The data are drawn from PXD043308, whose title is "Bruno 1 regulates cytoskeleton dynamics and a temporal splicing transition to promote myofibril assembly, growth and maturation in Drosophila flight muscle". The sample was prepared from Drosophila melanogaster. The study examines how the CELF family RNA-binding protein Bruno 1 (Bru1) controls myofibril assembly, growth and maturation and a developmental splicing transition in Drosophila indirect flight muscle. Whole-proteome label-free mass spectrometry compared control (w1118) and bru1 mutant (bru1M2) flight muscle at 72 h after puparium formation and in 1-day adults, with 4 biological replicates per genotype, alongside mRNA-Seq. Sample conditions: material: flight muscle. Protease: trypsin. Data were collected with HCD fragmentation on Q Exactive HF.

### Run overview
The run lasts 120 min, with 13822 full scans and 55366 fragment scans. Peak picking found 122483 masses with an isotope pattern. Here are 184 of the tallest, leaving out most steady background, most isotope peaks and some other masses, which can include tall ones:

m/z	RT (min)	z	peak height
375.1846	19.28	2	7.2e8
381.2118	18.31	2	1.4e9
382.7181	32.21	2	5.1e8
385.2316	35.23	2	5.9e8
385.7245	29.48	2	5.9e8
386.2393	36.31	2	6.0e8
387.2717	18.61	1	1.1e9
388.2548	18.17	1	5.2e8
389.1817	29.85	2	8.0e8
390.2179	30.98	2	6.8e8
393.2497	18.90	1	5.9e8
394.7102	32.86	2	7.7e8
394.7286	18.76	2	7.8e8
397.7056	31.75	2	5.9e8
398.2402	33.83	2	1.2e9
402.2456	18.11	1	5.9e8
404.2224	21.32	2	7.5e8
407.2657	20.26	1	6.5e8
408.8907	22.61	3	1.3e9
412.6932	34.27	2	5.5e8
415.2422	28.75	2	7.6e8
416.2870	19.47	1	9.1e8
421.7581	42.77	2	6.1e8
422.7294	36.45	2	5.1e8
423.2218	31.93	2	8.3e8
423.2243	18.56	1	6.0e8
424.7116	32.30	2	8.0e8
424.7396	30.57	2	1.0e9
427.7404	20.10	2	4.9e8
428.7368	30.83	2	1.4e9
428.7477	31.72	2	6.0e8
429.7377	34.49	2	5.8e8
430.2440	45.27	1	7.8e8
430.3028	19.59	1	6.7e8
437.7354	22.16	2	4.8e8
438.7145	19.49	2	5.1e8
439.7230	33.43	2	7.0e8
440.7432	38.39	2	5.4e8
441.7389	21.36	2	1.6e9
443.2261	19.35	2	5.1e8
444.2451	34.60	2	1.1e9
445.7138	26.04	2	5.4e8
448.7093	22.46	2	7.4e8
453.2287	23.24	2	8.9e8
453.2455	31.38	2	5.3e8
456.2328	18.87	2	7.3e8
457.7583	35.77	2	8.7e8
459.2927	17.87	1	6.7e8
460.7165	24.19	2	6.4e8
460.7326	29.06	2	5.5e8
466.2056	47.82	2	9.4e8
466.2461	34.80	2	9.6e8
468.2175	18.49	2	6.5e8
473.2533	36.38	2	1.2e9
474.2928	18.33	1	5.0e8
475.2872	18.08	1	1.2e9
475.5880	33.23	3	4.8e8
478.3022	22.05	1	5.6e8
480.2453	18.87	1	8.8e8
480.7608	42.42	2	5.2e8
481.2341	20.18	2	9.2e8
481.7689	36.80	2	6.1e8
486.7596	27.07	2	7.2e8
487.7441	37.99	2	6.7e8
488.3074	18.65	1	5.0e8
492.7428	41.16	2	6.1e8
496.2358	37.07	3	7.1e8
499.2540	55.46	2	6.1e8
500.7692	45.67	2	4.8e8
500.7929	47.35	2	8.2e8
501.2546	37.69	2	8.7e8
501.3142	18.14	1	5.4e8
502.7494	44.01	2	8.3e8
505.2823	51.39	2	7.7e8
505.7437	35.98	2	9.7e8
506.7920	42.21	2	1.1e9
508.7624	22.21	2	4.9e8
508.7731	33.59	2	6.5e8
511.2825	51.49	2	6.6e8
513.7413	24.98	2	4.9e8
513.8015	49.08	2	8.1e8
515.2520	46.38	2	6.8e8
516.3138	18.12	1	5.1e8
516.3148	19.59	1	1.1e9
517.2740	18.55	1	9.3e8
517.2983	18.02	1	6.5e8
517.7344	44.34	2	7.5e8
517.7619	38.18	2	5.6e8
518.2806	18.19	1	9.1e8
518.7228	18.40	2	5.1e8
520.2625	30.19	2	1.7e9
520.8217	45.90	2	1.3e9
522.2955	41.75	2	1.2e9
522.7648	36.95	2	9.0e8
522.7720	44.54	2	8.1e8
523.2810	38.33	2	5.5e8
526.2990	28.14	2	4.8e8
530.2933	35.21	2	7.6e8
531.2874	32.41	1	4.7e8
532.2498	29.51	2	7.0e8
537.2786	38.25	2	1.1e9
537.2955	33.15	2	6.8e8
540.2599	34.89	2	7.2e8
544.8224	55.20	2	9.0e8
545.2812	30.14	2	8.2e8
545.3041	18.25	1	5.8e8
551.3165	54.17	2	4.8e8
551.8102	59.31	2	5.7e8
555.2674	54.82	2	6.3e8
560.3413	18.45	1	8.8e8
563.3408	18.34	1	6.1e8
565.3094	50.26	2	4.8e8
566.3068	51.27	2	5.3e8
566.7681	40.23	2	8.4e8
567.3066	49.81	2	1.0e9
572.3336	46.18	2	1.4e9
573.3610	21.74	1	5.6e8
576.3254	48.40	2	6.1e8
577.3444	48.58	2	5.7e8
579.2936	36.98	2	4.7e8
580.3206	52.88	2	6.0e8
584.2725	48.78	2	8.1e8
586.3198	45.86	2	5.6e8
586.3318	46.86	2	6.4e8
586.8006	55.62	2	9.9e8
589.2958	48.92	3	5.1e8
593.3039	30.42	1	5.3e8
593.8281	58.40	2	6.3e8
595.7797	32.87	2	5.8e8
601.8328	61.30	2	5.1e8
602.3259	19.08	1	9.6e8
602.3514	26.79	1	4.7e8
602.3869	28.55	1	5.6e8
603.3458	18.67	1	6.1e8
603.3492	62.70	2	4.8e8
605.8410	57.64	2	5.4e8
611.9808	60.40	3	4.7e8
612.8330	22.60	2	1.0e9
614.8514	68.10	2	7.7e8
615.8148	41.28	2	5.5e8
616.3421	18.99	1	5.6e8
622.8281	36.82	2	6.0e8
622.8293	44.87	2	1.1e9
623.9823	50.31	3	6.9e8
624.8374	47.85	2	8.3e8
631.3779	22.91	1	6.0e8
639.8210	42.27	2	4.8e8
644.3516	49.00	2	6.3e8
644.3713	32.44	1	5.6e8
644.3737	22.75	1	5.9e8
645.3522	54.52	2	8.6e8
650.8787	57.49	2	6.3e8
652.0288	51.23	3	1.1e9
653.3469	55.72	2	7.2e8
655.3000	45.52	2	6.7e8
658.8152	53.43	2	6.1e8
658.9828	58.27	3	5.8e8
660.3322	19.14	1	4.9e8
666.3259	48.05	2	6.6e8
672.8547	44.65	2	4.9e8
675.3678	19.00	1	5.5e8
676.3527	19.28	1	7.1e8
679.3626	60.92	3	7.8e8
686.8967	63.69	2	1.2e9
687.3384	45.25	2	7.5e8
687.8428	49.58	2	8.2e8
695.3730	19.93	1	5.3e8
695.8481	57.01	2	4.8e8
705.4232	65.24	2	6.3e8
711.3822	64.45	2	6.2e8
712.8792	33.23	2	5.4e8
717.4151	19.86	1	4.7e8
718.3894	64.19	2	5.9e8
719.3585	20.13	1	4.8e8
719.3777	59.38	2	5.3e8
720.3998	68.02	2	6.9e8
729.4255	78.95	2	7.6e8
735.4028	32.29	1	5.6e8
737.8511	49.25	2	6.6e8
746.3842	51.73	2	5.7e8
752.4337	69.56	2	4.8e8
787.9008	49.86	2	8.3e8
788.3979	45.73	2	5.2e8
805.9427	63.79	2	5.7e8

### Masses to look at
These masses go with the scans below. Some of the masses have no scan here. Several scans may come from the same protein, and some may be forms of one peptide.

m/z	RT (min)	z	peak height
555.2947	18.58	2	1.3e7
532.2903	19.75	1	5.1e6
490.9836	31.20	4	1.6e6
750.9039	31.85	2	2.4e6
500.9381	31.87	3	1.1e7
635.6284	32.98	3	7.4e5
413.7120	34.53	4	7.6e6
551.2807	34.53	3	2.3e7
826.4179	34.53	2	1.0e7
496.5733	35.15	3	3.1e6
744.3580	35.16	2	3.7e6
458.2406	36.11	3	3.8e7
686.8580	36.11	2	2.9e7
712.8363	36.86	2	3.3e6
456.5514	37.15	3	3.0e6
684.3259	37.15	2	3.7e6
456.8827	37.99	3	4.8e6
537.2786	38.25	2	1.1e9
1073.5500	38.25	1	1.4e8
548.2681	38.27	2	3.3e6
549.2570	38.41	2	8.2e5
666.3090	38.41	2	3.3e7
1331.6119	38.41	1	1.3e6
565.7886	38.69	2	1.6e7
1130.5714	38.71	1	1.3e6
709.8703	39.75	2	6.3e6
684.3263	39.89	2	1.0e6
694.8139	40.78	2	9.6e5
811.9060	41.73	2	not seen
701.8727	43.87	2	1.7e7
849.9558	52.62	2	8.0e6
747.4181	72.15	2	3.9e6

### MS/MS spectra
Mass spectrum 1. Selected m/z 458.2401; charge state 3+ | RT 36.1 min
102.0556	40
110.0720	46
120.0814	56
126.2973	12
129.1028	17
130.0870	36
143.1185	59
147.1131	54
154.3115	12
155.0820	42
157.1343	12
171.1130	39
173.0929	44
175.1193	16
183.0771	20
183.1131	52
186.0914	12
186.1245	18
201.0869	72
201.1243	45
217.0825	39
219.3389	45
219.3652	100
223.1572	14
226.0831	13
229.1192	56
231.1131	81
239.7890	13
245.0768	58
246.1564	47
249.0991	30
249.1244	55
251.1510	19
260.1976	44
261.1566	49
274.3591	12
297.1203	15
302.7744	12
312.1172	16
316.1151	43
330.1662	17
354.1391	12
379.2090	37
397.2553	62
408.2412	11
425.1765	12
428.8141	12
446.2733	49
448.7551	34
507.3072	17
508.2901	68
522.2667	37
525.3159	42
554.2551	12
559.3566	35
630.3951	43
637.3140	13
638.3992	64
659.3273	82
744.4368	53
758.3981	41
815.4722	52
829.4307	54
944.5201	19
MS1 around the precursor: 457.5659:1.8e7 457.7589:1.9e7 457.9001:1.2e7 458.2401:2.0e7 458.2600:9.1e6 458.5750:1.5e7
Proposed peptide: LDEAEANALK[+57.0215]GGK
Posterior probability: 75%
Other possibilities: something unlisted - 25%
From: Myosin heavy chain, muscle (Mhc, P05661), if the peptide is right
Matched peaks:
102.0556 → E immonium
129.1028 → y1-H2O
130.0870 → y1-NH3
147.1131 → y1
186.1245 → y2-H2O
201.1243 → a2
229.1192 → b2
261.1566 → y3
316.1151 → internal DEA
330.1662 → a3
408.2412 → y8++
446.2733 → y4
559.3566 → y5
630.3951 → y6
744.4368 → y7
815.4722 → y8
944.5201 → y9

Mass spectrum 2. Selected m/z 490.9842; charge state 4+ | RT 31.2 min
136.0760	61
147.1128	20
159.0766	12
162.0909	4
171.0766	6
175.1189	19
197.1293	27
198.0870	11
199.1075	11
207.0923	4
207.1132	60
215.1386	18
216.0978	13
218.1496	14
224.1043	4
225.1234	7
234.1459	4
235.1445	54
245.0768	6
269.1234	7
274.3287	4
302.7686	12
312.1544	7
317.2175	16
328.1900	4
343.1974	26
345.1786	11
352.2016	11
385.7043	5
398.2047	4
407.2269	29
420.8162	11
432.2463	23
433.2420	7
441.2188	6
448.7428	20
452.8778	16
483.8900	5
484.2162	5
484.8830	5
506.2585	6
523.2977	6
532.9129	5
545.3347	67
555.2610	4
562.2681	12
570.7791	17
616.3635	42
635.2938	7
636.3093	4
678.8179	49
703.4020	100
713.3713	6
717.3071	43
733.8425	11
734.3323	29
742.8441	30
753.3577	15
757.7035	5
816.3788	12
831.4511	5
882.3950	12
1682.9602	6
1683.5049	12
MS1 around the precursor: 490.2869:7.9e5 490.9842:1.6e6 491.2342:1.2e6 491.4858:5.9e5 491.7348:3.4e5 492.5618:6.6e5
Proposed peptide: ELSFQSEEDRK[+57.0215]NHER
Posterior probability: 75%
Other possibilities: something unlisted - 25%
From: Myosin heavy chain, muscle (Mhc, P05661), if the peptide is right
Matched peaks:
175.1189 → y1
215.1386 → a2
225.1234 → b2-H2O
312.1544 → b3-H2O
441.2188 → y3
448.7428 → y6++
452.8778 → y10+++
506.2585 → y7++
555.2610 → y4
562.2681 → y8-NH3++
570.7791 → y8++
635.2938 → y9++
678.8179 → y10++
733.8425 → y11-H2O++
734.3323 → y11-NH3++
742.8441 → y11++
816.3788 → y12++

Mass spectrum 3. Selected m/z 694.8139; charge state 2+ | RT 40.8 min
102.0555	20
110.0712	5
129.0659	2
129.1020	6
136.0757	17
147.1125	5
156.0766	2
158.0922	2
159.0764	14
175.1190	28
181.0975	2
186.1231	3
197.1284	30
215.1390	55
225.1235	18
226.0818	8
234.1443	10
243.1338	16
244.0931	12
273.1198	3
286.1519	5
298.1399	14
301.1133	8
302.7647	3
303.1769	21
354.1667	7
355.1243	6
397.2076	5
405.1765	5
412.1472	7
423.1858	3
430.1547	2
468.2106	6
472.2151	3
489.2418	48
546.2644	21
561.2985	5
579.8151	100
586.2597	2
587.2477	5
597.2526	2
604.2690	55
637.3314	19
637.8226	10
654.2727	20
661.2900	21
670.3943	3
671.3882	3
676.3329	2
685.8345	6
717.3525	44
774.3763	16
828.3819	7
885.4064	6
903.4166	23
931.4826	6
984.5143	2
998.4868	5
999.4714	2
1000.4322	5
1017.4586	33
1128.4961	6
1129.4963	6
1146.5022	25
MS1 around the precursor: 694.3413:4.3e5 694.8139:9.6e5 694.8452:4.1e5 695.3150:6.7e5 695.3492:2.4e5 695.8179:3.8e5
Proposed peptide: ELENE[+57.0215]LDGEQR
Posterior probability: 75%
Other possibilities: something unlisted - 25%
From: Myosin heavy chain, muscle (Mhc, P05661), if the peptide is right
Matched peaks:
102.0555 → a1
158.0922 → y1-NH3
175.1190 → y1
215.1390 → a2
225.1235 → b2-H2O
226.0818 → internal EN-H2O
243.1338 → b2
244.0931 → internal EN
273.1198 → internal NE[+57.0215]-CO
286.1519 → y2-NH3
301.1133 → internal NE[+57.0215]
303.1769 → y2
354.1667 → b3-H2O
412.1472 → internal ENE[+57.0215]-H2O
430.1547 → internal ENE[+57.0215]
468.2106 → b4-H2O
472.2151 → y4-NH3
489.2418 → y4
586.2597 → y5-H2O
587.2477 → y5-NH3
604.2690 → y5
654.2727 → b5-H2O
717.3525 → y6
885.4064 → y7-H2O
903.4166 → y7
1000.4322 → y8-NH3
1017.4586 → y8
1128.4961 → y9-H2O
1129.4963 → y9-H2O isotope
1146.5022 → y9

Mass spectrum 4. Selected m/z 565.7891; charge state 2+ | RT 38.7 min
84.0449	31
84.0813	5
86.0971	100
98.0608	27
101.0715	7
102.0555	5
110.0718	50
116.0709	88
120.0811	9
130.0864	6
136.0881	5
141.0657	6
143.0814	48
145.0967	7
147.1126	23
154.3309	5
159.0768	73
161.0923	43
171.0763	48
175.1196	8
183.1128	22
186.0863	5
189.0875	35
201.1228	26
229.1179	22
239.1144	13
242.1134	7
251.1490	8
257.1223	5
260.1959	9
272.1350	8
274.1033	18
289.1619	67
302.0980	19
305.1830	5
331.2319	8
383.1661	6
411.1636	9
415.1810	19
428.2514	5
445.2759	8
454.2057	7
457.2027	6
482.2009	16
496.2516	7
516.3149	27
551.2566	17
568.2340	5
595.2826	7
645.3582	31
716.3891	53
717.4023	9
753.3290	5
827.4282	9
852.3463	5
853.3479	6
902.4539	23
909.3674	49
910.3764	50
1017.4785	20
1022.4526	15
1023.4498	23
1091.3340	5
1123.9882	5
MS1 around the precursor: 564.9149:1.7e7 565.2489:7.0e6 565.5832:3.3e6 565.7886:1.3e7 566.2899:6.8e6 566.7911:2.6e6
Proposed peptide: LDE[+57.0215]AEANALK
Posterior probability: 90%
From: Myosin heavy chain, muscle (Mhc, P05661)
Matched peaks:
84.0449 → E-H2O immonium
84.0813 → K-NH3 immonium
86.0971 → L/I immonium
102.0555 → E immonium
130.0864 → y1-NH3
147.1126 → y1
201.1228 → a2
229.1179 → b2
257.1223 → internal ANA
260.1959 → y2
331.2319 → y3
415.1810 → b3
428.2514 → y4-NH3
445.2759 → y4
516.3149 → y5
645.3582 → y6
716.3891 → y7
902.4539 → y8
1017.4785 → y9

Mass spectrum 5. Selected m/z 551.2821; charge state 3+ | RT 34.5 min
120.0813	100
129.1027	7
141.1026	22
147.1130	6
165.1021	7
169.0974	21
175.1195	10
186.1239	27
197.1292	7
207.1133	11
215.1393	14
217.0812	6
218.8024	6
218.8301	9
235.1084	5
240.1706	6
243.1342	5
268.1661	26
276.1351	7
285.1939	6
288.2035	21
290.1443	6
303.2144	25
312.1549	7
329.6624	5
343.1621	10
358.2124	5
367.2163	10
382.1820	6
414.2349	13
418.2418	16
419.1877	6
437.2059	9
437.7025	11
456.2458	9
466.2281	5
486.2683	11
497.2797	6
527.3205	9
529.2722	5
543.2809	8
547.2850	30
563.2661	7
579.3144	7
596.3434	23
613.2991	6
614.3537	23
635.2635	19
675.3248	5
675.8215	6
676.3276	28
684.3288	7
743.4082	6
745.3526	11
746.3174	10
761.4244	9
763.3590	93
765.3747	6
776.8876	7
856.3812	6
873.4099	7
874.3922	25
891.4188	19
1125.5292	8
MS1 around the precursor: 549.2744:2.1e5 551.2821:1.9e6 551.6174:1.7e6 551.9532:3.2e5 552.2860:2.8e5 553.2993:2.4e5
Proposed peptide: VK[+57.0215]ELSFQSEEDRK
Posterior probability: 85%
Other possibilities: something unlisted - 15%
From: Myosin heavy chain, muscle (Mhc, P05661)
Matched peaks:
120.0813 → F immonium
129.1027 → y1-H2O
147.1130 → y1
207.1133 → internal SF-CO
215.1393 → internal EL-CO
217.0812 → internal SE
235.1084 → internal SF
243.1342 → internal EL
268.1661 → b2-NH3
276.1351 → internal FQ
285.1939 → b2
303.2144 → y2
329.6624 → y5-H2O++
382.1820 → y6++
414.2349 → b3
418.2418 → y3
437.2059 → y7-H2O++
437.7025 → y7-NH3++
527.3205 → b4
529.2722 → y4-H2O
547.2850 → y4
563.2661 → y9++
596.3434 → b5-H2O
614.3537 → b5
675.3248 → b11++
675.8215 → y11-NH3++
676.3276 → y5
684.3288 → y11++
743.4082 → b6-H2O
745.3526 → y6-H2O
761.4244 → b6
763.3590 → y6
776.8876 → y12++
873.4099 → y7-H2O
874.3922 → y7-NH3
891.4188 → y7
1125.5292 → y9

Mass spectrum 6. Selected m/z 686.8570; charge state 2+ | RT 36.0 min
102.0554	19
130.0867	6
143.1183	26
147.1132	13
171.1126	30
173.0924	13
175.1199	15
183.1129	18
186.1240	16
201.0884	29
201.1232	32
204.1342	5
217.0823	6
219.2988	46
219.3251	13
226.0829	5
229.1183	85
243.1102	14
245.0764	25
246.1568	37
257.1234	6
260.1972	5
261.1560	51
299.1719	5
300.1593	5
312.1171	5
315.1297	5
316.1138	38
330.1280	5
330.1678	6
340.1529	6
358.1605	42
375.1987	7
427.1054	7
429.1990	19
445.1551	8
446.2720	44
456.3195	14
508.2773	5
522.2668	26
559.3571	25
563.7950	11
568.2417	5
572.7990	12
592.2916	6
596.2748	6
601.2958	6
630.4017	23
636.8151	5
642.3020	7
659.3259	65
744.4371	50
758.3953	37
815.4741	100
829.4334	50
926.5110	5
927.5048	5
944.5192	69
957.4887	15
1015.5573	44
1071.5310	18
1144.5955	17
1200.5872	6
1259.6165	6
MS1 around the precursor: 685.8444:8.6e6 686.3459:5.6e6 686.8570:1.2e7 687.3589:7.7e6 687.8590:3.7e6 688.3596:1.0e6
Against scan 4, this peptide measures about 242.14 Da heavier. The peaks in common include scan 4's b2 and y1. Shifted by that mass: that scan's y8 to 1144.5955 (y11 here), y9 to 1259.6165 (y12 here).
Proposed peptide: LDEAEANALK[+57.0215]GGK
Posterior probability: 90%
From: Myosin heavy chain, muscle (Mhc, P05661)
Matched peaks:
102.0554 → E immonium
130.0867 → y1-NH3
147.1132 → y1
173.0924 → internal EA-CO
186.1240 → y2-H2O
201.0884 → internal EA
201.1232 → a2
204.1342 → y2
217.0823 → internal DE-CO
229.1183 → b2
245.0764 → internal DE
257.1234 → internal ANA
261.1560 → y3
299.1719 → internal NAL
312.1171 → internal EAE-H2O
315.1297 → internal EAN
316.1138 → internal DEA
330.1280 → internal EAE
330.1678 → a3
340.1529 → b3-H2O
358.1605 → b3
429.1990 → b4
445.1551 → internal DEAE
446.2720 → y4
508.2773 → y10++
559.3571 → y5
563.7950 → y11-H2O++
572.7990 → y11++
744.4371 → y7
815.4741 → y8
926.5110 → y9-H2O
944.5192 → y9
1015.5573 → y10
1144.5955 → y11
1259.6165 → y12

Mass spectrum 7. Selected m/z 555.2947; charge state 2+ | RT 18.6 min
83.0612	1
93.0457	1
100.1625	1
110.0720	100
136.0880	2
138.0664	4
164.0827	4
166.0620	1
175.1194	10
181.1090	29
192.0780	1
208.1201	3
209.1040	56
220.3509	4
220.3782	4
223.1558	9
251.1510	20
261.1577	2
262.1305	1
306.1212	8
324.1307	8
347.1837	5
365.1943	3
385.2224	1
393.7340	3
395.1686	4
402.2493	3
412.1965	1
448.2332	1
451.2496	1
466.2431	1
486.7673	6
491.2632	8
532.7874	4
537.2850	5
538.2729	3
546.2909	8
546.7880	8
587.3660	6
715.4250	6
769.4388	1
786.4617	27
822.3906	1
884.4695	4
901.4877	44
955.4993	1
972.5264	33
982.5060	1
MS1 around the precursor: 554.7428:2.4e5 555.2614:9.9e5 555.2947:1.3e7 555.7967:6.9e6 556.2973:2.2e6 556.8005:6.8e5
Proposed peptide: HADAQK[+57.0215]NLR
Posterior probability: 90%
From: Myosin heavy chain, muscle (Mhc, P05661)
Matched peaks:
110.0720 → H immonium
175.1194 → y1
181.1090 → a2
209.1040 → b2
306.1212 → b3-H2O
324.1307 → b3
385.2224 → y3-NH3
393.7340 → y6++
395.1686 → b4
402.2493 → y3
451.2496 → y7++
486.7673 → y8++
546.2909 → prec-H2O++
546.7880 → prec-NH3++
587.3660 → y4
715.4250 → y5
769.4388 → y6-NH3
786.4617 → y6
822.3906 → b7
884.4695 → y7-NH3
901.4877 → y7
955.4993 → y8-NH3
972.5264 → y8

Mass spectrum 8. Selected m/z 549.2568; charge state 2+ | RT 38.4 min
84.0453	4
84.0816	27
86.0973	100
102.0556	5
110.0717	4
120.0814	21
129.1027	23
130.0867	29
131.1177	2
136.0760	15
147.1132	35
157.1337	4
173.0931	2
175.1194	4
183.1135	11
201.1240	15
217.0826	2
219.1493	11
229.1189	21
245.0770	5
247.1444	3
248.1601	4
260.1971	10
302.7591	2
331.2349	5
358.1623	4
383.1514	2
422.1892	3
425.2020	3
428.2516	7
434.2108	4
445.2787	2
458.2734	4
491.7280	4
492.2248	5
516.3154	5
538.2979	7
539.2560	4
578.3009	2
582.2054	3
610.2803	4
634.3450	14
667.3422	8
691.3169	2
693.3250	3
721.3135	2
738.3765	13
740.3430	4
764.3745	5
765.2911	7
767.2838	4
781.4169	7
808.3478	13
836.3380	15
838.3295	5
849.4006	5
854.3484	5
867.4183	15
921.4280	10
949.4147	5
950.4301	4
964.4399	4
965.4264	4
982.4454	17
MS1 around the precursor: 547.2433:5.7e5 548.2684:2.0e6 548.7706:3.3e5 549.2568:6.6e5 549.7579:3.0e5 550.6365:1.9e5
Compared with scan 4, this peptide measures about 33.06 Da lighter. Shared peaks include that scan's b2, y1, y2, y3, y4 and y5.
Proposed peptide: LDEAEANALK with an aluminium ion in place of three protons (+23.958 Da); the site is not settled
Posterior probability: 90%
From: Myosin heavy chain, muscle (Mhc, P05661)
Matched peaks:
84.0453 → E-H2O immonium
84.0816 → K-NH3 immonium
86.0973 → L/I immonium
102.0556 → E immonium
129.1027 → y1-H2O
130.0867 → y1-NH3
147.1132 → y1
201.1240 → a2
217.0826 → internal DE-CO
229.1189 → b2
245.0770 → internal DE
260.1971 → y2
331.2349 → y3
358.1623 → b3
428.2516 → y4-NH3
445.2787 → y4
516.3154 → y5
582.2054 → b5
767.2838 → b7

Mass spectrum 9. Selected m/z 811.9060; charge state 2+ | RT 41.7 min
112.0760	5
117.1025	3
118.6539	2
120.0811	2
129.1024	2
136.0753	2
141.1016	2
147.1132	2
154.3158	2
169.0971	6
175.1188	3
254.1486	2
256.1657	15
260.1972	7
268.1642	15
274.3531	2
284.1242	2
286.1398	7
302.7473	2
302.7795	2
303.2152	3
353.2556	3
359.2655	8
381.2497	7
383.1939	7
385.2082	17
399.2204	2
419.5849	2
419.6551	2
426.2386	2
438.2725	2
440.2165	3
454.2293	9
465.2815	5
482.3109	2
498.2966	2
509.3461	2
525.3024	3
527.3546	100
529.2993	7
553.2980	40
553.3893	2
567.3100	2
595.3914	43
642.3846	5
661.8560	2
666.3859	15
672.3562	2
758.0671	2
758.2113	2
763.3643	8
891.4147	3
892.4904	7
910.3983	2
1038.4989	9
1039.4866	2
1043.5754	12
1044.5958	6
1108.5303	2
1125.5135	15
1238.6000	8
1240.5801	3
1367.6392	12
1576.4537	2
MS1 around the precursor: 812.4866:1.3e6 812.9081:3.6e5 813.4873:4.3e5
Against scan 5, this peptide measures about 29.03 Da lighter. Shared peaks include that scan's y1, y2, y6, y7 and y9. Shifted by that mass: that scan's b2 to 256.1657, b3 to 385.2082, b4 to 498.2966.
Proposed peptide: [+27.9949]-VKELSFQSEEDRK
Posterior probability: 50%
Other possibilities: VK[+27.9949]ELSFQSEEDRK - 35%
From: Myosin heavy chain, muscle (Mhc, P05661)
Matched peaks (first sequence):
120.0811 → F immonium
129.1024 → y1-H2O
147.1132 → y1
256.1657 → b2
303.2152 → y2
385.2082 → b3
498.2966 → b4
567.3100 → b5-H2O
763.3643 → y6
891.4147 → y7
1038.4989 → y8
1125.5135 → y9
1238.6000 → y10
1367.6392 → y11

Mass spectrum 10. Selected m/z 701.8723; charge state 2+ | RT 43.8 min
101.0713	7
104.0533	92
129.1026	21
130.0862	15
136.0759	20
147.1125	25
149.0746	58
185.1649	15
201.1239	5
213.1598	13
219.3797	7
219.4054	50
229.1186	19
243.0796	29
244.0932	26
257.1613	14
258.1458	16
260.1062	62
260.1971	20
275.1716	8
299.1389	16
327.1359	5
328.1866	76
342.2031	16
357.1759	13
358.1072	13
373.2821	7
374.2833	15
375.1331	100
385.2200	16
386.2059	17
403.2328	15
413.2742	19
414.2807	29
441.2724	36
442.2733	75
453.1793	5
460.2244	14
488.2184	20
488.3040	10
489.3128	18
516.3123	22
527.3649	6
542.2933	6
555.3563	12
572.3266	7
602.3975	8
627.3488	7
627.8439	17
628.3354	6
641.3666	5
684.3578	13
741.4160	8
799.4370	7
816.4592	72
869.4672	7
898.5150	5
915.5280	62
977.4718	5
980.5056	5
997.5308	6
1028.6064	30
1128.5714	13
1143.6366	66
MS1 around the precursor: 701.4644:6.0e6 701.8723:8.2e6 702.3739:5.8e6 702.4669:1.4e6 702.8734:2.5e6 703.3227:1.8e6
Proposed peptide: MQDLVDK[+57.0215]LQQK
Posterior probability: 70%
Other possibilities: something unlisted - 30%
From: Myosin heavy chain, muscle (Mhc, P05661), if the peptide is right
Matched peaks:
101.0713 → Q immonium
104.0533 → M immonium
129.1026 → y1-H2O
130.0862 → y1-NH3
147.1125 → y1
185.1649 → internal LV-CO
201.1239 → internal DL-CO
213.1598 → internal LV
229.1186 → internal DL
243.0796 → b2-NH3
244.0932 → internal QD
257.1613 → y2-H2O
258.1458 → y2-NH3
260.1062 → b2
275.1716 → y2
328.1866 → internal DLV
357.1759 → internal QDL
358.1072 → b3-NH3
375.1331 → b3
385.2200 → y3-H2O
386.2059 → y3-NH3
403.2328 → y3
460.2244 → a4
488.2184 → b4
516.3123 → y4
542.2933 → internal DK[+57.0215]LQ
572.3266 → y9++
627.3488 → y10-H2O++
627.8439 → y10-NH3++
799.4370 → y6-NH3
816.4592 → y6
915.5280 → y7
1028.6064 → y8
1128.5714 → b9
1143.6366 → y9

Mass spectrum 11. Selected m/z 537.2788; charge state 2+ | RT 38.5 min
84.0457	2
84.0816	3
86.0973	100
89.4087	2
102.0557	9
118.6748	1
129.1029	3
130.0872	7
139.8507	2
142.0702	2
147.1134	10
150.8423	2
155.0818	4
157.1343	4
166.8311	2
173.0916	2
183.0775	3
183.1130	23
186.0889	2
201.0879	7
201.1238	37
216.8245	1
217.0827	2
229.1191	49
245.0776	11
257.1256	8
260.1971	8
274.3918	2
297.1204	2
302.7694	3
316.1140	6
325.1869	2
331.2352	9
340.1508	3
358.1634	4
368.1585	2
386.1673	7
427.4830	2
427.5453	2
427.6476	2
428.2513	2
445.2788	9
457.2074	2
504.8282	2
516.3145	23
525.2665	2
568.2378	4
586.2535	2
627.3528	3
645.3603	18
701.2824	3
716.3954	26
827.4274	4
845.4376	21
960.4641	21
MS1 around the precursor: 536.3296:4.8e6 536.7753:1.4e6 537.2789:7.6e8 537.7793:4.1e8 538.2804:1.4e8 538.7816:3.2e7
Against scan 4, this peptide measures about 57.02 Da lighter. Shared peaks include that scan's b2, y1, y2, y3, y4, y5, y6 and y7. Shifted by that mass: that scan's b3 to 358.1634, y8 to 845.4376, y9 to 960.4641.
Proposed peptide: LDEAEANALK
Posterior probability: 99%
From: Myosin heavy chain, muscle (Mhc, P05661)
Matched peaks:
84.0457 → E-H2O immonium
84.0816 → K-NH3 immonium
86.0973 → L/I immonium
102.0557 → E immonium
129.1029 → y1-H2O
130.0872 → y1-NH3
147.1134 → y1
173.0916 → internal EA-CO
183.0775 → internal EA-H2O
186.0889 → internal AN
201.0879 → internal EA
201.1238 → a2
217.0827 → internal DE-CO
229.1191 → b2
245.0776 → internal DE
257.1256 → internal ANA
260.1971 → y2
316.1140 → internal DEA
331.2352 → y3
340.1508 → b3-H2O
358.1634 → b3
386.1673 → internal AEAN
428.2513 → y4-NH3
445.2788 → y4
516.3145 → y5
627.3528 → y6-H2O
645.3603 → y6
716.3954 → y7
827.4274 → y8-H2O
845.4376 → y8
960.4641 → y9

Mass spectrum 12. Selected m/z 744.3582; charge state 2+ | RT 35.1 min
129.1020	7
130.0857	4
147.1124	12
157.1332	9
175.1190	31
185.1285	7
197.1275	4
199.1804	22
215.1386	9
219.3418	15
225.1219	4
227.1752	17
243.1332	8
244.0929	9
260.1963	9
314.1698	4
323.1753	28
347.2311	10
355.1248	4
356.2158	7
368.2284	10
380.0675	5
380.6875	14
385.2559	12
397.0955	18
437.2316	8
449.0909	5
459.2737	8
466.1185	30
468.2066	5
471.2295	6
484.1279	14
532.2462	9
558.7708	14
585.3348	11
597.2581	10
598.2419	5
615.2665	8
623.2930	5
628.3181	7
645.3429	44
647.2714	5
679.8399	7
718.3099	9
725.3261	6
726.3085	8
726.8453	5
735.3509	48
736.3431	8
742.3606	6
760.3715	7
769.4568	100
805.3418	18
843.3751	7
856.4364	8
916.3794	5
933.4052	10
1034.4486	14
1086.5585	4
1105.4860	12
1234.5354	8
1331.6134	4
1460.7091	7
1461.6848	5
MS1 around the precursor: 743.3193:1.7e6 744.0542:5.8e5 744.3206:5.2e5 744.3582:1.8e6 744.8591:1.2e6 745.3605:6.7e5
Proposed peptide: ELENELDGEQRR
Posterior probability: 99%
From: Myosin heavy chain, muscle (Mhc, P05661)
Matched peaks:
175.1190 → y1
215.1386 → a2
225.1219 → b2-H2O
243.1332 → b2
380.6875 → y6++
437.2316 → y7++
459.2737 → y3
468.2066 → b4-H2O
471.2295 → internal GEQR
558.7708 → y9++
597.2581 → b5-H2O
598.2419 → b5-NH3
615.2665 → b5
623.2930 → y10++
628.3181 → y5-NH3
645.3429 → y5
679.8399 → y11++
735.3509 → prec-H2O++
742.3606 → y6-H2O
760.3715 → y6
843.3751 → b7
856.4364 → y7-NH3

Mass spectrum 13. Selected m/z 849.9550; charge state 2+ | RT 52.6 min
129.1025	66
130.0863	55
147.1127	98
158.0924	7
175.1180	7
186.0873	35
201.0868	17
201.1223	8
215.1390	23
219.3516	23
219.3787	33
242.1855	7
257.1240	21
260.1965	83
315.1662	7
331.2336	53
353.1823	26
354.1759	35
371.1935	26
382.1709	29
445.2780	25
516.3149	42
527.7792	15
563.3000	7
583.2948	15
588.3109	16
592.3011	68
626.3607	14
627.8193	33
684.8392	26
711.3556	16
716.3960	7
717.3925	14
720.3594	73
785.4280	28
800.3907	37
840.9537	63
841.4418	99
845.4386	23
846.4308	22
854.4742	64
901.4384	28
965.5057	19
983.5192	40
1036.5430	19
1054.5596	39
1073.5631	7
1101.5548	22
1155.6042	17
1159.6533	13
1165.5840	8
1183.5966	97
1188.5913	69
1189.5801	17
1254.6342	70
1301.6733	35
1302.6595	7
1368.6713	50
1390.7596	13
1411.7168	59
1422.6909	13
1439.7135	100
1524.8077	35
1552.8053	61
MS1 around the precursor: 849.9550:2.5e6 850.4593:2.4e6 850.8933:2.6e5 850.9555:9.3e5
Compared with scan 4, the neutral mass is about 568.33 Da heavier. The peaks in common include that scan's y1, y2, y3, y4, y5 and y7. Shifted by that mass: that scan's b3 to 983.5192 (b8 here).
Proposed peptide: ELQVRLDEAEANALK
Posterior probability: 99%
From: Myosin heavy chain, muscle (Mhc, P05661)
Matched peaks:
129.1025 → y1-H2O
130.0863 → y1-NH3
147.1127 → y1
158.0924 → internal AN-CO
186.0873 → internal AN
201.0868 → internal EA
215.1390 → a2
242.1855 → y2-H2O
257.1240 → internal ANA
260.1965 → y2
331.2336 → y3
353.1823 → b3-H2O
371.1935 → b3
445.2780 → y4
516.3149 → y5
527.7792 → b9++
583.2948 → b10-H2O++
592.3011 → b10++
626.3607 → b5
627.8193 → b11++
684.8392 → b12++
711.3556 → b13-H2O++
716.3960 → y7
720.3594 → b13++
785.4280 → y14++
840.9537 → prec-H2O++
841.4418 → prec-NH3++
845.4386 → y8
854.4742 → b7
965.5057 → b8-H2O
983.5192 → b8
1036.5430 → b9-H2O
1054.5596 → b9
1155.6042 → a10
1165.5840 → b10-H2O
1183.5966 → b10
1254.6342 → b11
1368.6713 → b12
1411.7168 → a13
1422.6909 → b13-NH3
1439.7135 → b13
1524.8077 → a14
1552.8053 → b14

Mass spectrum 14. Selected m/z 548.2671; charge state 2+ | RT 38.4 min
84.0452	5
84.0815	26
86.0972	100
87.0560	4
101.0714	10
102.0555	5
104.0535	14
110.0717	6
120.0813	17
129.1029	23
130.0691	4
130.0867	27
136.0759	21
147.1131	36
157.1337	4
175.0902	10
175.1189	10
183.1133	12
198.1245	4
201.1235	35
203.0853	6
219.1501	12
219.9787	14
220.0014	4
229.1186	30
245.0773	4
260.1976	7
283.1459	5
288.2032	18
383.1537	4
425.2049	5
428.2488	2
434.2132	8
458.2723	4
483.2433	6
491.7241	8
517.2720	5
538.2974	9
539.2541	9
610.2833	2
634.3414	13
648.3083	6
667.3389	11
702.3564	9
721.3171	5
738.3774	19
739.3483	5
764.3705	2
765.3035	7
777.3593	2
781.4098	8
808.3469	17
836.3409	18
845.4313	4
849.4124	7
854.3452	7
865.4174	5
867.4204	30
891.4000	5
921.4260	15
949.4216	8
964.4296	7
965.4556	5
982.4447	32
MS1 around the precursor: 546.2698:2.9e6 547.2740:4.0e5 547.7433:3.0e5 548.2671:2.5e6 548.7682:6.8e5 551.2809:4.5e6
Compared with scan 11, the neutral mass is about 21.98 Da heavier. The peaks in common include scan 11's b2, y1 and y2. Shifted by that mass: scan 11's y6 to 667.3389, y7 to 738.3774, y8 to 867.4204, y9 to 982.4447.
Proposed peptide: LDEAEANALK with a sodium ion in place of a proton (+21.982 Da); the site is not settled
Posterior probability: 90%
From: Myosin heavy chain, muscle (Mhc, P05661)
Matched peaks:
84.0452 → E-H2O immonium
84.0815 → K-NH3 immonium
86.0972 → L/I immonium
87.0560 → N immonium
102.0555 → E immonium
129.1029 → y1-H2O
130.0867 → y1-NH3
147.1131 → y1
201.1235 → a2
229.1186 → b2
245.0773 → internal DE
260.1976 → y2
425.2049 → y8-H2O++
428.2488 → y4-NH3
434.2132 → y8++
491.7241 → y9++
667.3389 → y6
738.3774 → y7
765.3035 → b7
808.3469 → a8
836.3409 → b8
849.4124 → y8-H2O
867.4204 → y8
921.4260 → a9
949.4216 → b9
964.4296 → y9-H2O
982.4447 → y9

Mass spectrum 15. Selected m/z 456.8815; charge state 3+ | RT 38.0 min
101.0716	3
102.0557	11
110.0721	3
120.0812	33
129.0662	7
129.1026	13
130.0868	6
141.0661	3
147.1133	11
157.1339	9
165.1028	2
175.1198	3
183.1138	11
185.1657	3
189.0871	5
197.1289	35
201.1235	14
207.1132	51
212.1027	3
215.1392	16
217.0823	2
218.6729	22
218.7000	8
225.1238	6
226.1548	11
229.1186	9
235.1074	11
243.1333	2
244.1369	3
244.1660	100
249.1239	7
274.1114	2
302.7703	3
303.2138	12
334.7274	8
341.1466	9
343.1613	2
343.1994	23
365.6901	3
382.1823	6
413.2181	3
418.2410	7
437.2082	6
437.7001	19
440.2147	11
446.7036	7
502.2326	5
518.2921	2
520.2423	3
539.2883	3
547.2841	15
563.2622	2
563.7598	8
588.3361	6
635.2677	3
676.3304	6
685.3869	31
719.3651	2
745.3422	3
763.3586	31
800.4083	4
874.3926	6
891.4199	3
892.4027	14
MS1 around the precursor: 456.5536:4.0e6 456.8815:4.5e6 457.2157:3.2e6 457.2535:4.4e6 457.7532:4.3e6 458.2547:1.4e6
Against scan 5, this peptide measures about 283.20 Da lighter. Recurring here: scan 5's y1, y2, y3, y4, y5, y6 and y6++.
Proposed peptide: ELSFQ[+0.9840]SEEDRK
Posterior probability: 99%
From: Myosin heavy chain, muscle (Mhc, P05661)
Matched peaks:
102.0557 → a1
120.0812 → F immonium
129.1026 → y1-H2O
130.0868 → y1-NH3
147.1133 → y1
215.1392 → a2
225.1238 → b2-H2O
243.1333 → b2
303.2138 → y2
382.1823 → y6++
418.2410 → y3
437.7001 → y7-H2O++
446.7036 → y7++
520.2423 → y8++
547.2841 → y4
563.7598 → y9++
676.3304 → y5
745.3422 → y6-H2O
763.3586 → y6
874.3926 → y7-H2O
892.4027 → y7

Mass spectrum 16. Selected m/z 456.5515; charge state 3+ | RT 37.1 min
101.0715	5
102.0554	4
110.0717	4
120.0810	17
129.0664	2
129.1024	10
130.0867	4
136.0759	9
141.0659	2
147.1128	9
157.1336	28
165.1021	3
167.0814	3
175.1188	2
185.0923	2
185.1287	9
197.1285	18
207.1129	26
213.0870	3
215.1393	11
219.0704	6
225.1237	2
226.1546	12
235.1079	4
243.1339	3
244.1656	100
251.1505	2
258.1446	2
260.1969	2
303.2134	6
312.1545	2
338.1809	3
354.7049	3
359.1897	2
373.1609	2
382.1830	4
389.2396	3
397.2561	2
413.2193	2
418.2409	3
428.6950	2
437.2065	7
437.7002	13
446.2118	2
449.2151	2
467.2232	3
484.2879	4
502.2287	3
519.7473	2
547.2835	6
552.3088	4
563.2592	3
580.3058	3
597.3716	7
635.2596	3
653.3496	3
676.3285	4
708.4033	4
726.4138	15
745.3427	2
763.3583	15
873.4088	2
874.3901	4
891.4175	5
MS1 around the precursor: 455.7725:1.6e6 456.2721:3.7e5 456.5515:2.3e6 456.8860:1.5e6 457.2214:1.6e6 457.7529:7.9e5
Against scan 15, the neutral mass is about 0.99 Da lighter. Recurring here: scan 15's b2, y1, y2, y3, y4, y5, y6 and y6++. Moved by the same mass, divided by the ion's charge: scan 15's y7 to 891.4175, y7++ to 446.2118, y8++ to 519.7473, y9++ to 563.2592.
Proposed peptide: ELSFQSEEDRK
Posterior probability: 99%
From: Myosin heavy chain, muscle (Mhc, P05661)
Matched peaks:
101.0715 → Q immonium
102.0554 → a1
120.0810 → F immonium
129.1024 → y1-H2O
130.0867 → y1-NH3
147.1128 → y1
215.1393 → a2
225.1237 → b2-H2O
243.1339 → b2
303.2134 → y2
312.1545 → b3-H2O
382.1830 → y6++
418.2409 → y3
437.2065 → y7-H2O++
437.7002 → y7-NH3++
446.2118 → y7++
519.7473 → y8++
547.2835 → y4
563.2592 → y9++
676.3285 → y5
745.3427 → y6-H2O
763.3583 → y6
873.4088 → y7-H2O
874.3901 → y7-NH3
891.4175 → y7
Probably co-isolated: ALELSHLK/2 at m/z 455.77, with b2 185.1287, y2 260.1969, y3 397.2561, y4 484.2879, y5 597.3716, y6 726.4138

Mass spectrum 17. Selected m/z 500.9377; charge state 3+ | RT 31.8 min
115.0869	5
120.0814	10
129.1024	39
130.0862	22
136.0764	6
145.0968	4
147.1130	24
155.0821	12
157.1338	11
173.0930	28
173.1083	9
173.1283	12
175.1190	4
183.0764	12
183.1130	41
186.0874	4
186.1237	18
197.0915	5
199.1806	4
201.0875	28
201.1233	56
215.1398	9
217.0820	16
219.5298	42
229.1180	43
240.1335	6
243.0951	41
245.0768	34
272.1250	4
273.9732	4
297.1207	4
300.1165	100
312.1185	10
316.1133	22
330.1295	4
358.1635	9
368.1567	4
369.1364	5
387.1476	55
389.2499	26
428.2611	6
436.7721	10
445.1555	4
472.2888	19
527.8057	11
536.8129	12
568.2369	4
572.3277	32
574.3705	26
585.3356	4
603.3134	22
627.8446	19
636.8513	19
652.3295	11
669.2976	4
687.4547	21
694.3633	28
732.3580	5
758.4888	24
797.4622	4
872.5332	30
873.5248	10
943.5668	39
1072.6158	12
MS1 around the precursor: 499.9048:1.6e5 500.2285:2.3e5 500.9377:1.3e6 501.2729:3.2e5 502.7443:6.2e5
Proposed peptide: LDEAEANALK[+57.0215]GGKK
Posterior probability: 50%
Other possibilities: LDEAEANALKGGK[+57.0215]K - 25%; something unlisted - 25%
From: Myosin heavy chain, muscle (Mhc, P05661), if the peptide is right
Matched peaks (first sequence):
129.1024 → y1-H2O
130.0862 → y1-NH3
147.1130 → y1
173.0930 → internal EA-CO
183.0764 → internal EA-H2O
186.0874 → internal AN
186.1237 → internal GK
201.0875 → internal EA
201.1233 → a2
217.0820 → internal DE-CO
229.1180 → b2
245.0768 → internal DE
272.1250 → internal AEA
312.1185 → internal EAE-H2O
316.1133 → internal DEA
330.1295 → internal EAE
358.1635 → b3
389.2499 → y4
428.2611 → y8-NH3++
436.7721 → y8++
445.1555 → internal DEAE
472.2888 → y9++
527.8057 → y10-H2O++
536.8129 → y10++
572.3277 → y11++
574.3705 → y5
627.8446 → y12-H2O++
636.8513 → y12++
687.4547 → y6
694.3633 → y13++
758.4888 → y7
872.5332 → y8
943.5668 → y9
1072.6158 → y10

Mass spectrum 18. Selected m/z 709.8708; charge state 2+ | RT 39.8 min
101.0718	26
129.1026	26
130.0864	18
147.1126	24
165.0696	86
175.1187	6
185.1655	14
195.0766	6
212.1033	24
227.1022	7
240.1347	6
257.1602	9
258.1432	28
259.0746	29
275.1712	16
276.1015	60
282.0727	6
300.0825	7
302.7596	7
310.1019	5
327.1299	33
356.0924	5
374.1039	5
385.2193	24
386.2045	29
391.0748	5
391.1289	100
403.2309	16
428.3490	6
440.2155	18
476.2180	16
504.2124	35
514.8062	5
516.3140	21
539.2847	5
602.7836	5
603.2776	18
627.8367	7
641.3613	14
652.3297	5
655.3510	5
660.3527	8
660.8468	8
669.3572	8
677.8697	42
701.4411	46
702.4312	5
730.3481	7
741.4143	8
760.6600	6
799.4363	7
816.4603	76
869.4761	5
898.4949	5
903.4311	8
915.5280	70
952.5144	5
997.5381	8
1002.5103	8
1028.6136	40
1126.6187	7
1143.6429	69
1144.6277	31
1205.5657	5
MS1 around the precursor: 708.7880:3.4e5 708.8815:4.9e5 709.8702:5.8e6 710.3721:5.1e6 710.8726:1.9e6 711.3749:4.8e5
Proposed peptide: M[+15.9949]QDLVDK[+57.0215]LQQK
Posterior probability: 75%
Other possibilities: something unlisted - 25%
From: Myosin heavy chain, muscle (Mhc, P05661), if the peptide is right
Matched peaks:
101.0718 → Q immonium
129.1026 → y1-H2O
130.0864 → y1-NH3
147.1126 → y1
212.1033 → b2-CH4SO
257.1602 → y2-H2O
258.1432 → y2-NH3
259.0746 → b2-NH3
275.1712 → y2
276.1015 → b2
327.1299 → b3-CH4SO
374.1039 → b3-NH3
385.2193 → y3-H2O
386.2045 → y3-NH3
391.1289 → b3
403.2309 → y3
440.2155 → b4-CH4SO
476.2180 → a4
504.2124 → b4
514.8062 → y8++
516.3140 → y4
539.2847 → b5-CH4SO
603.2776 → b5
627.8367 → y10-NH3++
677.8697 → prec-CH4SO++
701.4411 → y5
799.4363 → y6-NH3
816.4603 → y6
898.4949 → y7-NH3
903.4311 → b7
915.5280 → y7
952.5144 → b8-CH4SO
1028.6136 → y8
1126.6187 → y9-NH3
1143.6429 → y9

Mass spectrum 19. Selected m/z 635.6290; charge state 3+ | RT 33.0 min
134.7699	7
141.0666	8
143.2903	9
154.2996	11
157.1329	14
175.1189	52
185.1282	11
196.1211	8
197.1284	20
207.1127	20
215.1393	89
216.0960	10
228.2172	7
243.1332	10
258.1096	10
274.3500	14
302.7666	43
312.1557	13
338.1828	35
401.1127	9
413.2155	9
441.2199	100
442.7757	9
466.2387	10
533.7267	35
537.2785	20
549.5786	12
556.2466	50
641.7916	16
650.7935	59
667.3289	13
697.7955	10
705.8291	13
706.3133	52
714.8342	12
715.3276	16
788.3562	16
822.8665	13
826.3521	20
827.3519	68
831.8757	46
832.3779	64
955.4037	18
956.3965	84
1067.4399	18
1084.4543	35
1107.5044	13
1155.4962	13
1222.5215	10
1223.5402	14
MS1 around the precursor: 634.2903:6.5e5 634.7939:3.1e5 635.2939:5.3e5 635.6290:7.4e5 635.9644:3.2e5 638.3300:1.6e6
Against scan 15, the neutral mass is about 536.24 Da heavier. The peaks in common include scan 15's b2. Moved by the same mass, divided by the ion's charge: that scan's y8++ to 788.3562 (y12++ here), y9++ to 831.8757 (y13++ here).
Proposed peptide: ELSFQSEEDRKN[+0.9840]HER
Posterior probability: 98%
From: Myosin heavy chain, muscle (Mhc, P05661)
Matched peaks:
175.1189 → y1
215.1393 → a2
216.0960 → internal QS
243.1332 → b2
312.1557 → b3-H2O
441.2199 → y3
556.2466 → y4
641.7916 → y10-H2O++
650.7935 → y10++
706.3133 → y11-NH3++
788.3562 → y12++
822.8665 → y13-H2O++
831.8757 → y13++
832.3779 → y13++ isotope

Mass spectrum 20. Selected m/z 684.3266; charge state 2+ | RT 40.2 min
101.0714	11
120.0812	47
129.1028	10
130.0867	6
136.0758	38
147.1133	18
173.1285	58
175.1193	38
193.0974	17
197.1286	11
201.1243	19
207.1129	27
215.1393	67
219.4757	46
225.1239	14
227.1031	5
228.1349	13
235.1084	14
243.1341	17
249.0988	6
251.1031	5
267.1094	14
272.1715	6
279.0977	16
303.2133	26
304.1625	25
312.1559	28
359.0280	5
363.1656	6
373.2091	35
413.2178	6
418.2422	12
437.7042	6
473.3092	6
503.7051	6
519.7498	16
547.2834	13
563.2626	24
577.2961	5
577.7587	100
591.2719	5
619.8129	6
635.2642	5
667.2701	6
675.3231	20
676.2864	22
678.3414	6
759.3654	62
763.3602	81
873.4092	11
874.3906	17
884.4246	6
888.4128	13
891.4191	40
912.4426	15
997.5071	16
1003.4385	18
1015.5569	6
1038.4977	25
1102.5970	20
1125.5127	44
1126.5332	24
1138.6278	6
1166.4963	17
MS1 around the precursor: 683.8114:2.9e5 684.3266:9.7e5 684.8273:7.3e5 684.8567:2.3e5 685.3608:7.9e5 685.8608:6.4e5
The same neutral mass as scan 16, at another charge, but 3 min later. The peaks in common include that scan's y1, y2, y3, y4, y6, y7, y8++ and y9++.
Proposed peptide: ELSFQSEEDRK
Posterior probability: 99%
From: Myosin heavy chain, muscle (Mhc, P05661)
Matched peaks:
101.0714 → Q immonium
120.0812 → F immonium
129.1028 → y1-H2O
130.0867 → y1-NH3
147.1133 → y1
173.1285 → internal LS-CO
201.1243 → internal LS
207.1129 → internal SF-CO
215.1393 → a2
225.1239 → b2-H2O
235.1084 → internal SF
243.1341 → b2
303.2133 → y2
312.1559 → b3-H2O
363.1656 → internal SFQ
418.2422 → y3
437.7042 → y7-NH3++
519.7498 → y8++
547.2834 → y4
563.2626 → y9++
619.8129 → y10++
675.3231 → prec-H2O++
763.3602 → y6
873.4092 → y7-H2O
874.3906 → y7-NH3
891.4191 → y7
1038.4977 → y8
1125.5127 → y9

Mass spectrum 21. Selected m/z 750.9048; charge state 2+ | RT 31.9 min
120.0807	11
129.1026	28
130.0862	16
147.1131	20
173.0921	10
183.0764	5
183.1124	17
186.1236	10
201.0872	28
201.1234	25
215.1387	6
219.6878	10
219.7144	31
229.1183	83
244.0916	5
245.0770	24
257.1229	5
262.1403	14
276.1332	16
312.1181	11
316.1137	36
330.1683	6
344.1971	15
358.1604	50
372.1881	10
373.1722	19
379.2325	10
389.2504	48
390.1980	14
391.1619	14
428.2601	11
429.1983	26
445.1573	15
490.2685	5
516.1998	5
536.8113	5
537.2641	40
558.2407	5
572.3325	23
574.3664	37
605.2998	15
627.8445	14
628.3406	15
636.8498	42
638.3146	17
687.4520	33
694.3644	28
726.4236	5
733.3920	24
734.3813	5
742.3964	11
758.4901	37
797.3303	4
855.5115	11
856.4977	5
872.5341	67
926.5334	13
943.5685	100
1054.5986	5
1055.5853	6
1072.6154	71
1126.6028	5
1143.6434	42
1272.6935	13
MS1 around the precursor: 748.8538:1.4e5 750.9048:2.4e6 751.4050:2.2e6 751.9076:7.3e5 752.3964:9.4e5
Compared with scan 6, this peptide measures about 128.10 Da heavier. Recurring here: scan 6's b2, b3, b4 and y1. Moved by the same mass: that scan's y3 to 389.2504 (y4 here), y4 to 574.3664 (y5 here), y5 to 687.4520 (y6 here), y7 to 872.5341 (y8 here), y8 to 943.5685 (y9 here).
Proposed peptide: LDEAEANALK[+57.0215]GGKK
Posterior probability: 70%
Other possibilities: LDEAEANALKGGK[+57.0215]K - 5%; something unlisted - 25%
From: Myosin heavy chain, muscle (Mhc, P05661), if the peptide is right
Matched peaks (first sequence):
129.1026 → y1-H2O
130.0862 → y1-NH3
147.1131 → y1
173.0921 → internal EA-CO
183.0764 → internal EA-H2O
186.1236 → internal GK
201.0872 → internal EA
201.1234 → a2
229.1183 → b2
245.0770 → internal DE
257.1229 → internal ANA
316.1137 → internal DEA
330.1683 → a3
358.1604 → b3
389.2504 → y4
428.2601 → y8-NH3++
429.1983 → b4
445.1573 → internal DEAE
536.8113 → y10++
558.2407 → b5
572.3325 → y11++
574.3664 → y5
627.8445 → y12-H2O++
628.3406 → y12-NH3++
636.8498 → y12++
687.4520 → y6
694.3644 → y13++
742.3964 → prec-NH3++
758.4901 → y7
797.3303 → b8-NH3
855.5115 → y8-NH3
872.5341 → y8
943.5685 → y9
1054.5986 → y10-H2O
1055.5853 → y10-NH3
1072.6154 → y10
1143.6434 → y11
1272.6935 → y12

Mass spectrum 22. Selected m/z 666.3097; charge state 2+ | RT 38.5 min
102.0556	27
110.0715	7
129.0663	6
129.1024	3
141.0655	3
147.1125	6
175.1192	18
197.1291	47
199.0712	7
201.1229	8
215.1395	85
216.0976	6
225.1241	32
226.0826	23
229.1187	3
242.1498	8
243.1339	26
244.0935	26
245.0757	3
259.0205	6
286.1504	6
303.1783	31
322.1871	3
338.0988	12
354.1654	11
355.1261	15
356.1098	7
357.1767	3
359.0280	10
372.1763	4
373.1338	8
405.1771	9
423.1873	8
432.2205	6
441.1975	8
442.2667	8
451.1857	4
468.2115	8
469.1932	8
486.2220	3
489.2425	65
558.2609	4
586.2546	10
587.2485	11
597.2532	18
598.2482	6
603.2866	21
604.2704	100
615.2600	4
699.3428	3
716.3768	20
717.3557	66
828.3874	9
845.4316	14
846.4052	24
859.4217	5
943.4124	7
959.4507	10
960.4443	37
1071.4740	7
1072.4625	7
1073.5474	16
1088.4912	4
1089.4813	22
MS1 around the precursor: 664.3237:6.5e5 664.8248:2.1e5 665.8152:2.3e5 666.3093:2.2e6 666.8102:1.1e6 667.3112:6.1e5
Relative to scan 12, the neutral mass is about 156.10 Da lighter. Recurring here: that scan's b2, b5 and y1. Shifted by that mass: scan 12's y3 to 303.1783 (y2 here), y5 to 489.2425 (y4 here), y6 to 604.2704 (y5 here).
Proposed peptide: ELENELDGEQR
Posterior probability: 99%
From: Myosin heavy chain, muscle (Mhc, P05661)
Matched peaks:
102.0556 → a1
175.1192 → y1
201.1229 → internal LD-CO
215.1395 → a2
216.0976 → internal EN-CO
225.1241 → b2-H2O
226.0826 → internal EN-H2O
229.1187 → internal LD
243.1339 → b2
244.0935 → internal EN
286.1504 → y2-NH3
303.1783 → y2
354.1654 → b3-H2O
355.1261 → internal ENE-H2O
357.1767 → internal LEN
372.1763 → b3
373.1338 → internal ENE
432.2205 → y3
468.2115 → b4-H2O
469.1932 → b4-NH3
486.2220 → b4
489.2425 → y4
586.2546 → y5-H2O
587.2485 → y5-NH3
597.2532 → b5-H2O
604.2704 → y5
615.2600 → b5
699.3428 → y6-H2O
717.3557 → y6
828.3874 → y7-H2O
846.4052 → y7
943.4124 → y8-NH3
960.4443 → y8
1071.4740 → y9-H2O
1072.4625 → y9-NH3
1089.4813 → y9

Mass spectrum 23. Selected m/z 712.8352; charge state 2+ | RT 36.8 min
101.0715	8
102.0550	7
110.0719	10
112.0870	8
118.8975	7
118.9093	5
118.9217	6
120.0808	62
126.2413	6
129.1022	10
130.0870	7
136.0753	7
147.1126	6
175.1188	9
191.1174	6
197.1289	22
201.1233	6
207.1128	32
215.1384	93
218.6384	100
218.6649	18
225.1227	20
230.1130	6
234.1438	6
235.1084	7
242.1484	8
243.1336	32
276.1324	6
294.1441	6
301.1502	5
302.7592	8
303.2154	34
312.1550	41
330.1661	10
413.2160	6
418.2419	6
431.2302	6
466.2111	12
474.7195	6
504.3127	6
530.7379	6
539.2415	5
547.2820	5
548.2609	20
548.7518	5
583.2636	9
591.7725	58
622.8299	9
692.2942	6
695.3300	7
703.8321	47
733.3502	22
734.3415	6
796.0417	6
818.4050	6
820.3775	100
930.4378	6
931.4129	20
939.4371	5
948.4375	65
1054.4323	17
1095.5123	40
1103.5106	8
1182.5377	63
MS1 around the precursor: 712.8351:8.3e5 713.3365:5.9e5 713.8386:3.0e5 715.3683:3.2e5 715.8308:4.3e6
Against scan 20, this peptide measures about 57.02 Da heavier. Recurring here: that scan's b2, y1, y2, y3 and y4. Moved by the same mass, divided by the ion's charge: that scan's y6 to 820.3775, y7 to 948.4375, y8 to 1095.5123, y8++ to 548.2609, y9 to 1182.5377.
Proposed peptide: ELSFQSE[+57.0215]EDRK
Posterior probability: 70%
Other possibilities: something unlisted - 30%
From: Myosin heavy chain, muscle (Mhc, P05661), if the peptide is right
Matched peaks:
101.0715 → Q immonium
102.0550 → a1
112.0870 → R-NH3 immonium
120.0808 → F immonium
129.1022 → y1-H2O
130.0870 → y1-NH3
147.1126 → y1
201.1233 → internal LS
207.1128 → internal SF-CO
215.1384 → a2
225.1227 → b2-H2O
235.1084 → internal SF
243.1336 → b2
276.1324 → internal FQ
303.2154 → y2
312.1550 → b3-H2O
330.1661 → b3
418.2419 → y3
466.2111 → y7-NH3++
474.7195 → y7++
547.2820 → y4
548.2609 → y8++
583.2636 → y9-NH3++
591.7725 → y9++
703.8321 → prec-H2O++
733.3502 → y5
820.3775 → y6
930.4378 → y7-H2O
931.4129 → y7-NH3
948.4375 → y7
1095.5123 → y8
1182.5377 → y9

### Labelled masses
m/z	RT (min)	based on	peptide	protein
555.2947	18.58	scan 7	HADAQK[+57.0215]NLR	Mhc
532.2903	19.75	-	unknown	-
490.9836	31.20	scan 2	ELSFQSEEDRK[+57.0215]NHER (uncertain)	Mhc, if the peptide is right
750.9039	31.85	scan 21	LDEAEANALK[+57.0215]GGKK (uncertain)	Mhc, if the peptide is right
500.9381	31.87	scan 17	LDEAEANALK[+57.0215]GGKK (only a guess)	Mhc, if the peptide is right
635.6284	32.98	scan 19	ELSFQSEEDRKN[+0.9840]HER	Mhc
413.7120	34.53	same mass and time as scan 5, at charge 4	VK[+57.0215]ELSFQSEEDRK	Mhc
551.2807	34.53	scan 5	VK[+57.0215]ELSFQSEEDRK	Mhc
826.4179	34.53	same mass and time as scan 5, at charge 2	VK[+57.0215]ELSFQSEEDRK	Mhc
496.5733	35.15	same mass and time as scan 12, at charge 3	ELENELDGEQRR	Mhc
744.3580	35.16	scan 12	ELENELDGEQRR	Mhc
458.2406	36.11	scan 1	LDEAEANALK[+57.0215]GGK (uncertain)	Mhc, if the peptide is right
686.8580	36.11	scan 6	LDEAEANALK[+57.0215]GGK	Mhc
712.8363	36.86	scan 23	ELSFQSE[+57.0215]EDRK (uncertain)	Mhc, if the peptide is right
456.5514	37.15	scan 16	ELSFQSEEDRK	Mhc
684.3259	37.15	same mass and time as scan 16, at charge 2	ELSFQSEEDRK	Mhc
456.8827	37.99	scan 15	ELSFQ[+0.9840]SEEDRK	Mhc
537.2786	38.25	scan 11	LDEAEANALK	Mhc
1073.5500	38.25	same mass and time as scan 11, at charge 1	LDEAEANALK	Mhc
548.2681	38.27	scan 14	LDEAEANALK with a sodium ion in place of a proton (+21.982 Da) (unlocalised)	Mhc
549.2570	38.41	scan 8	LDEAEANALK, carrying an aluminium ion in place of three protons (+23.958 Da) at an undetermined site	Mhc
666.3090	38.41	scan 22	ELENELDGEQR	Mhc
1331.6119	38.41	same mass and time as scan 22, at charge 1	ELENELDGEQR	Mhc
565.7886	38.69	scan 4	LDE[+57.0215]AEANALK	Mhc
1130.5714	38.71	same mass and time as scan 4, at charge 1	LDE[+57.0215]AEANALK	Mhc
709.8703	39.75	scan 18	M[+15.9949]QDLVDK[+57.0215]LQQK (uncertain)	Mhc, if the peptide is right
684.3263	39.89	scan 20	ELSFQSEEDRK	Mhc
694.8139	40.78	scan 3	ELENE[+57.0215]LDGEQR (uncertain)	Mhc, if the peptide is right
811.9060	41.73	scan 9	[+27.9949]-VKELSFQSEEDRK (site uncertain)	Mhc
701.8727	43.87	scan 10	MQDLVDK[+57.0215]LQQK (uncertain)	Mhc, if the peptide is right
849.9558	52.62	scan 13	ELQVRLDEAEANALK	Mhc
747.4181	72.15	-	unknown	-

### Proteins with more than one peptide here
- Scans 4, 5, 6, 7, 8, 9, 11, 12, 13, 14, 15, 16, 19, 20 and 22: 9 peptides of Myosin heavy chain, muscle (Mhc, P05661). These scans cover residues 1791-1808, 1820-1840 and 1846-1862 of its 1962 residues. Scans 1, 2, 3, 10, 17, 18, 21 and 23 may belong here too.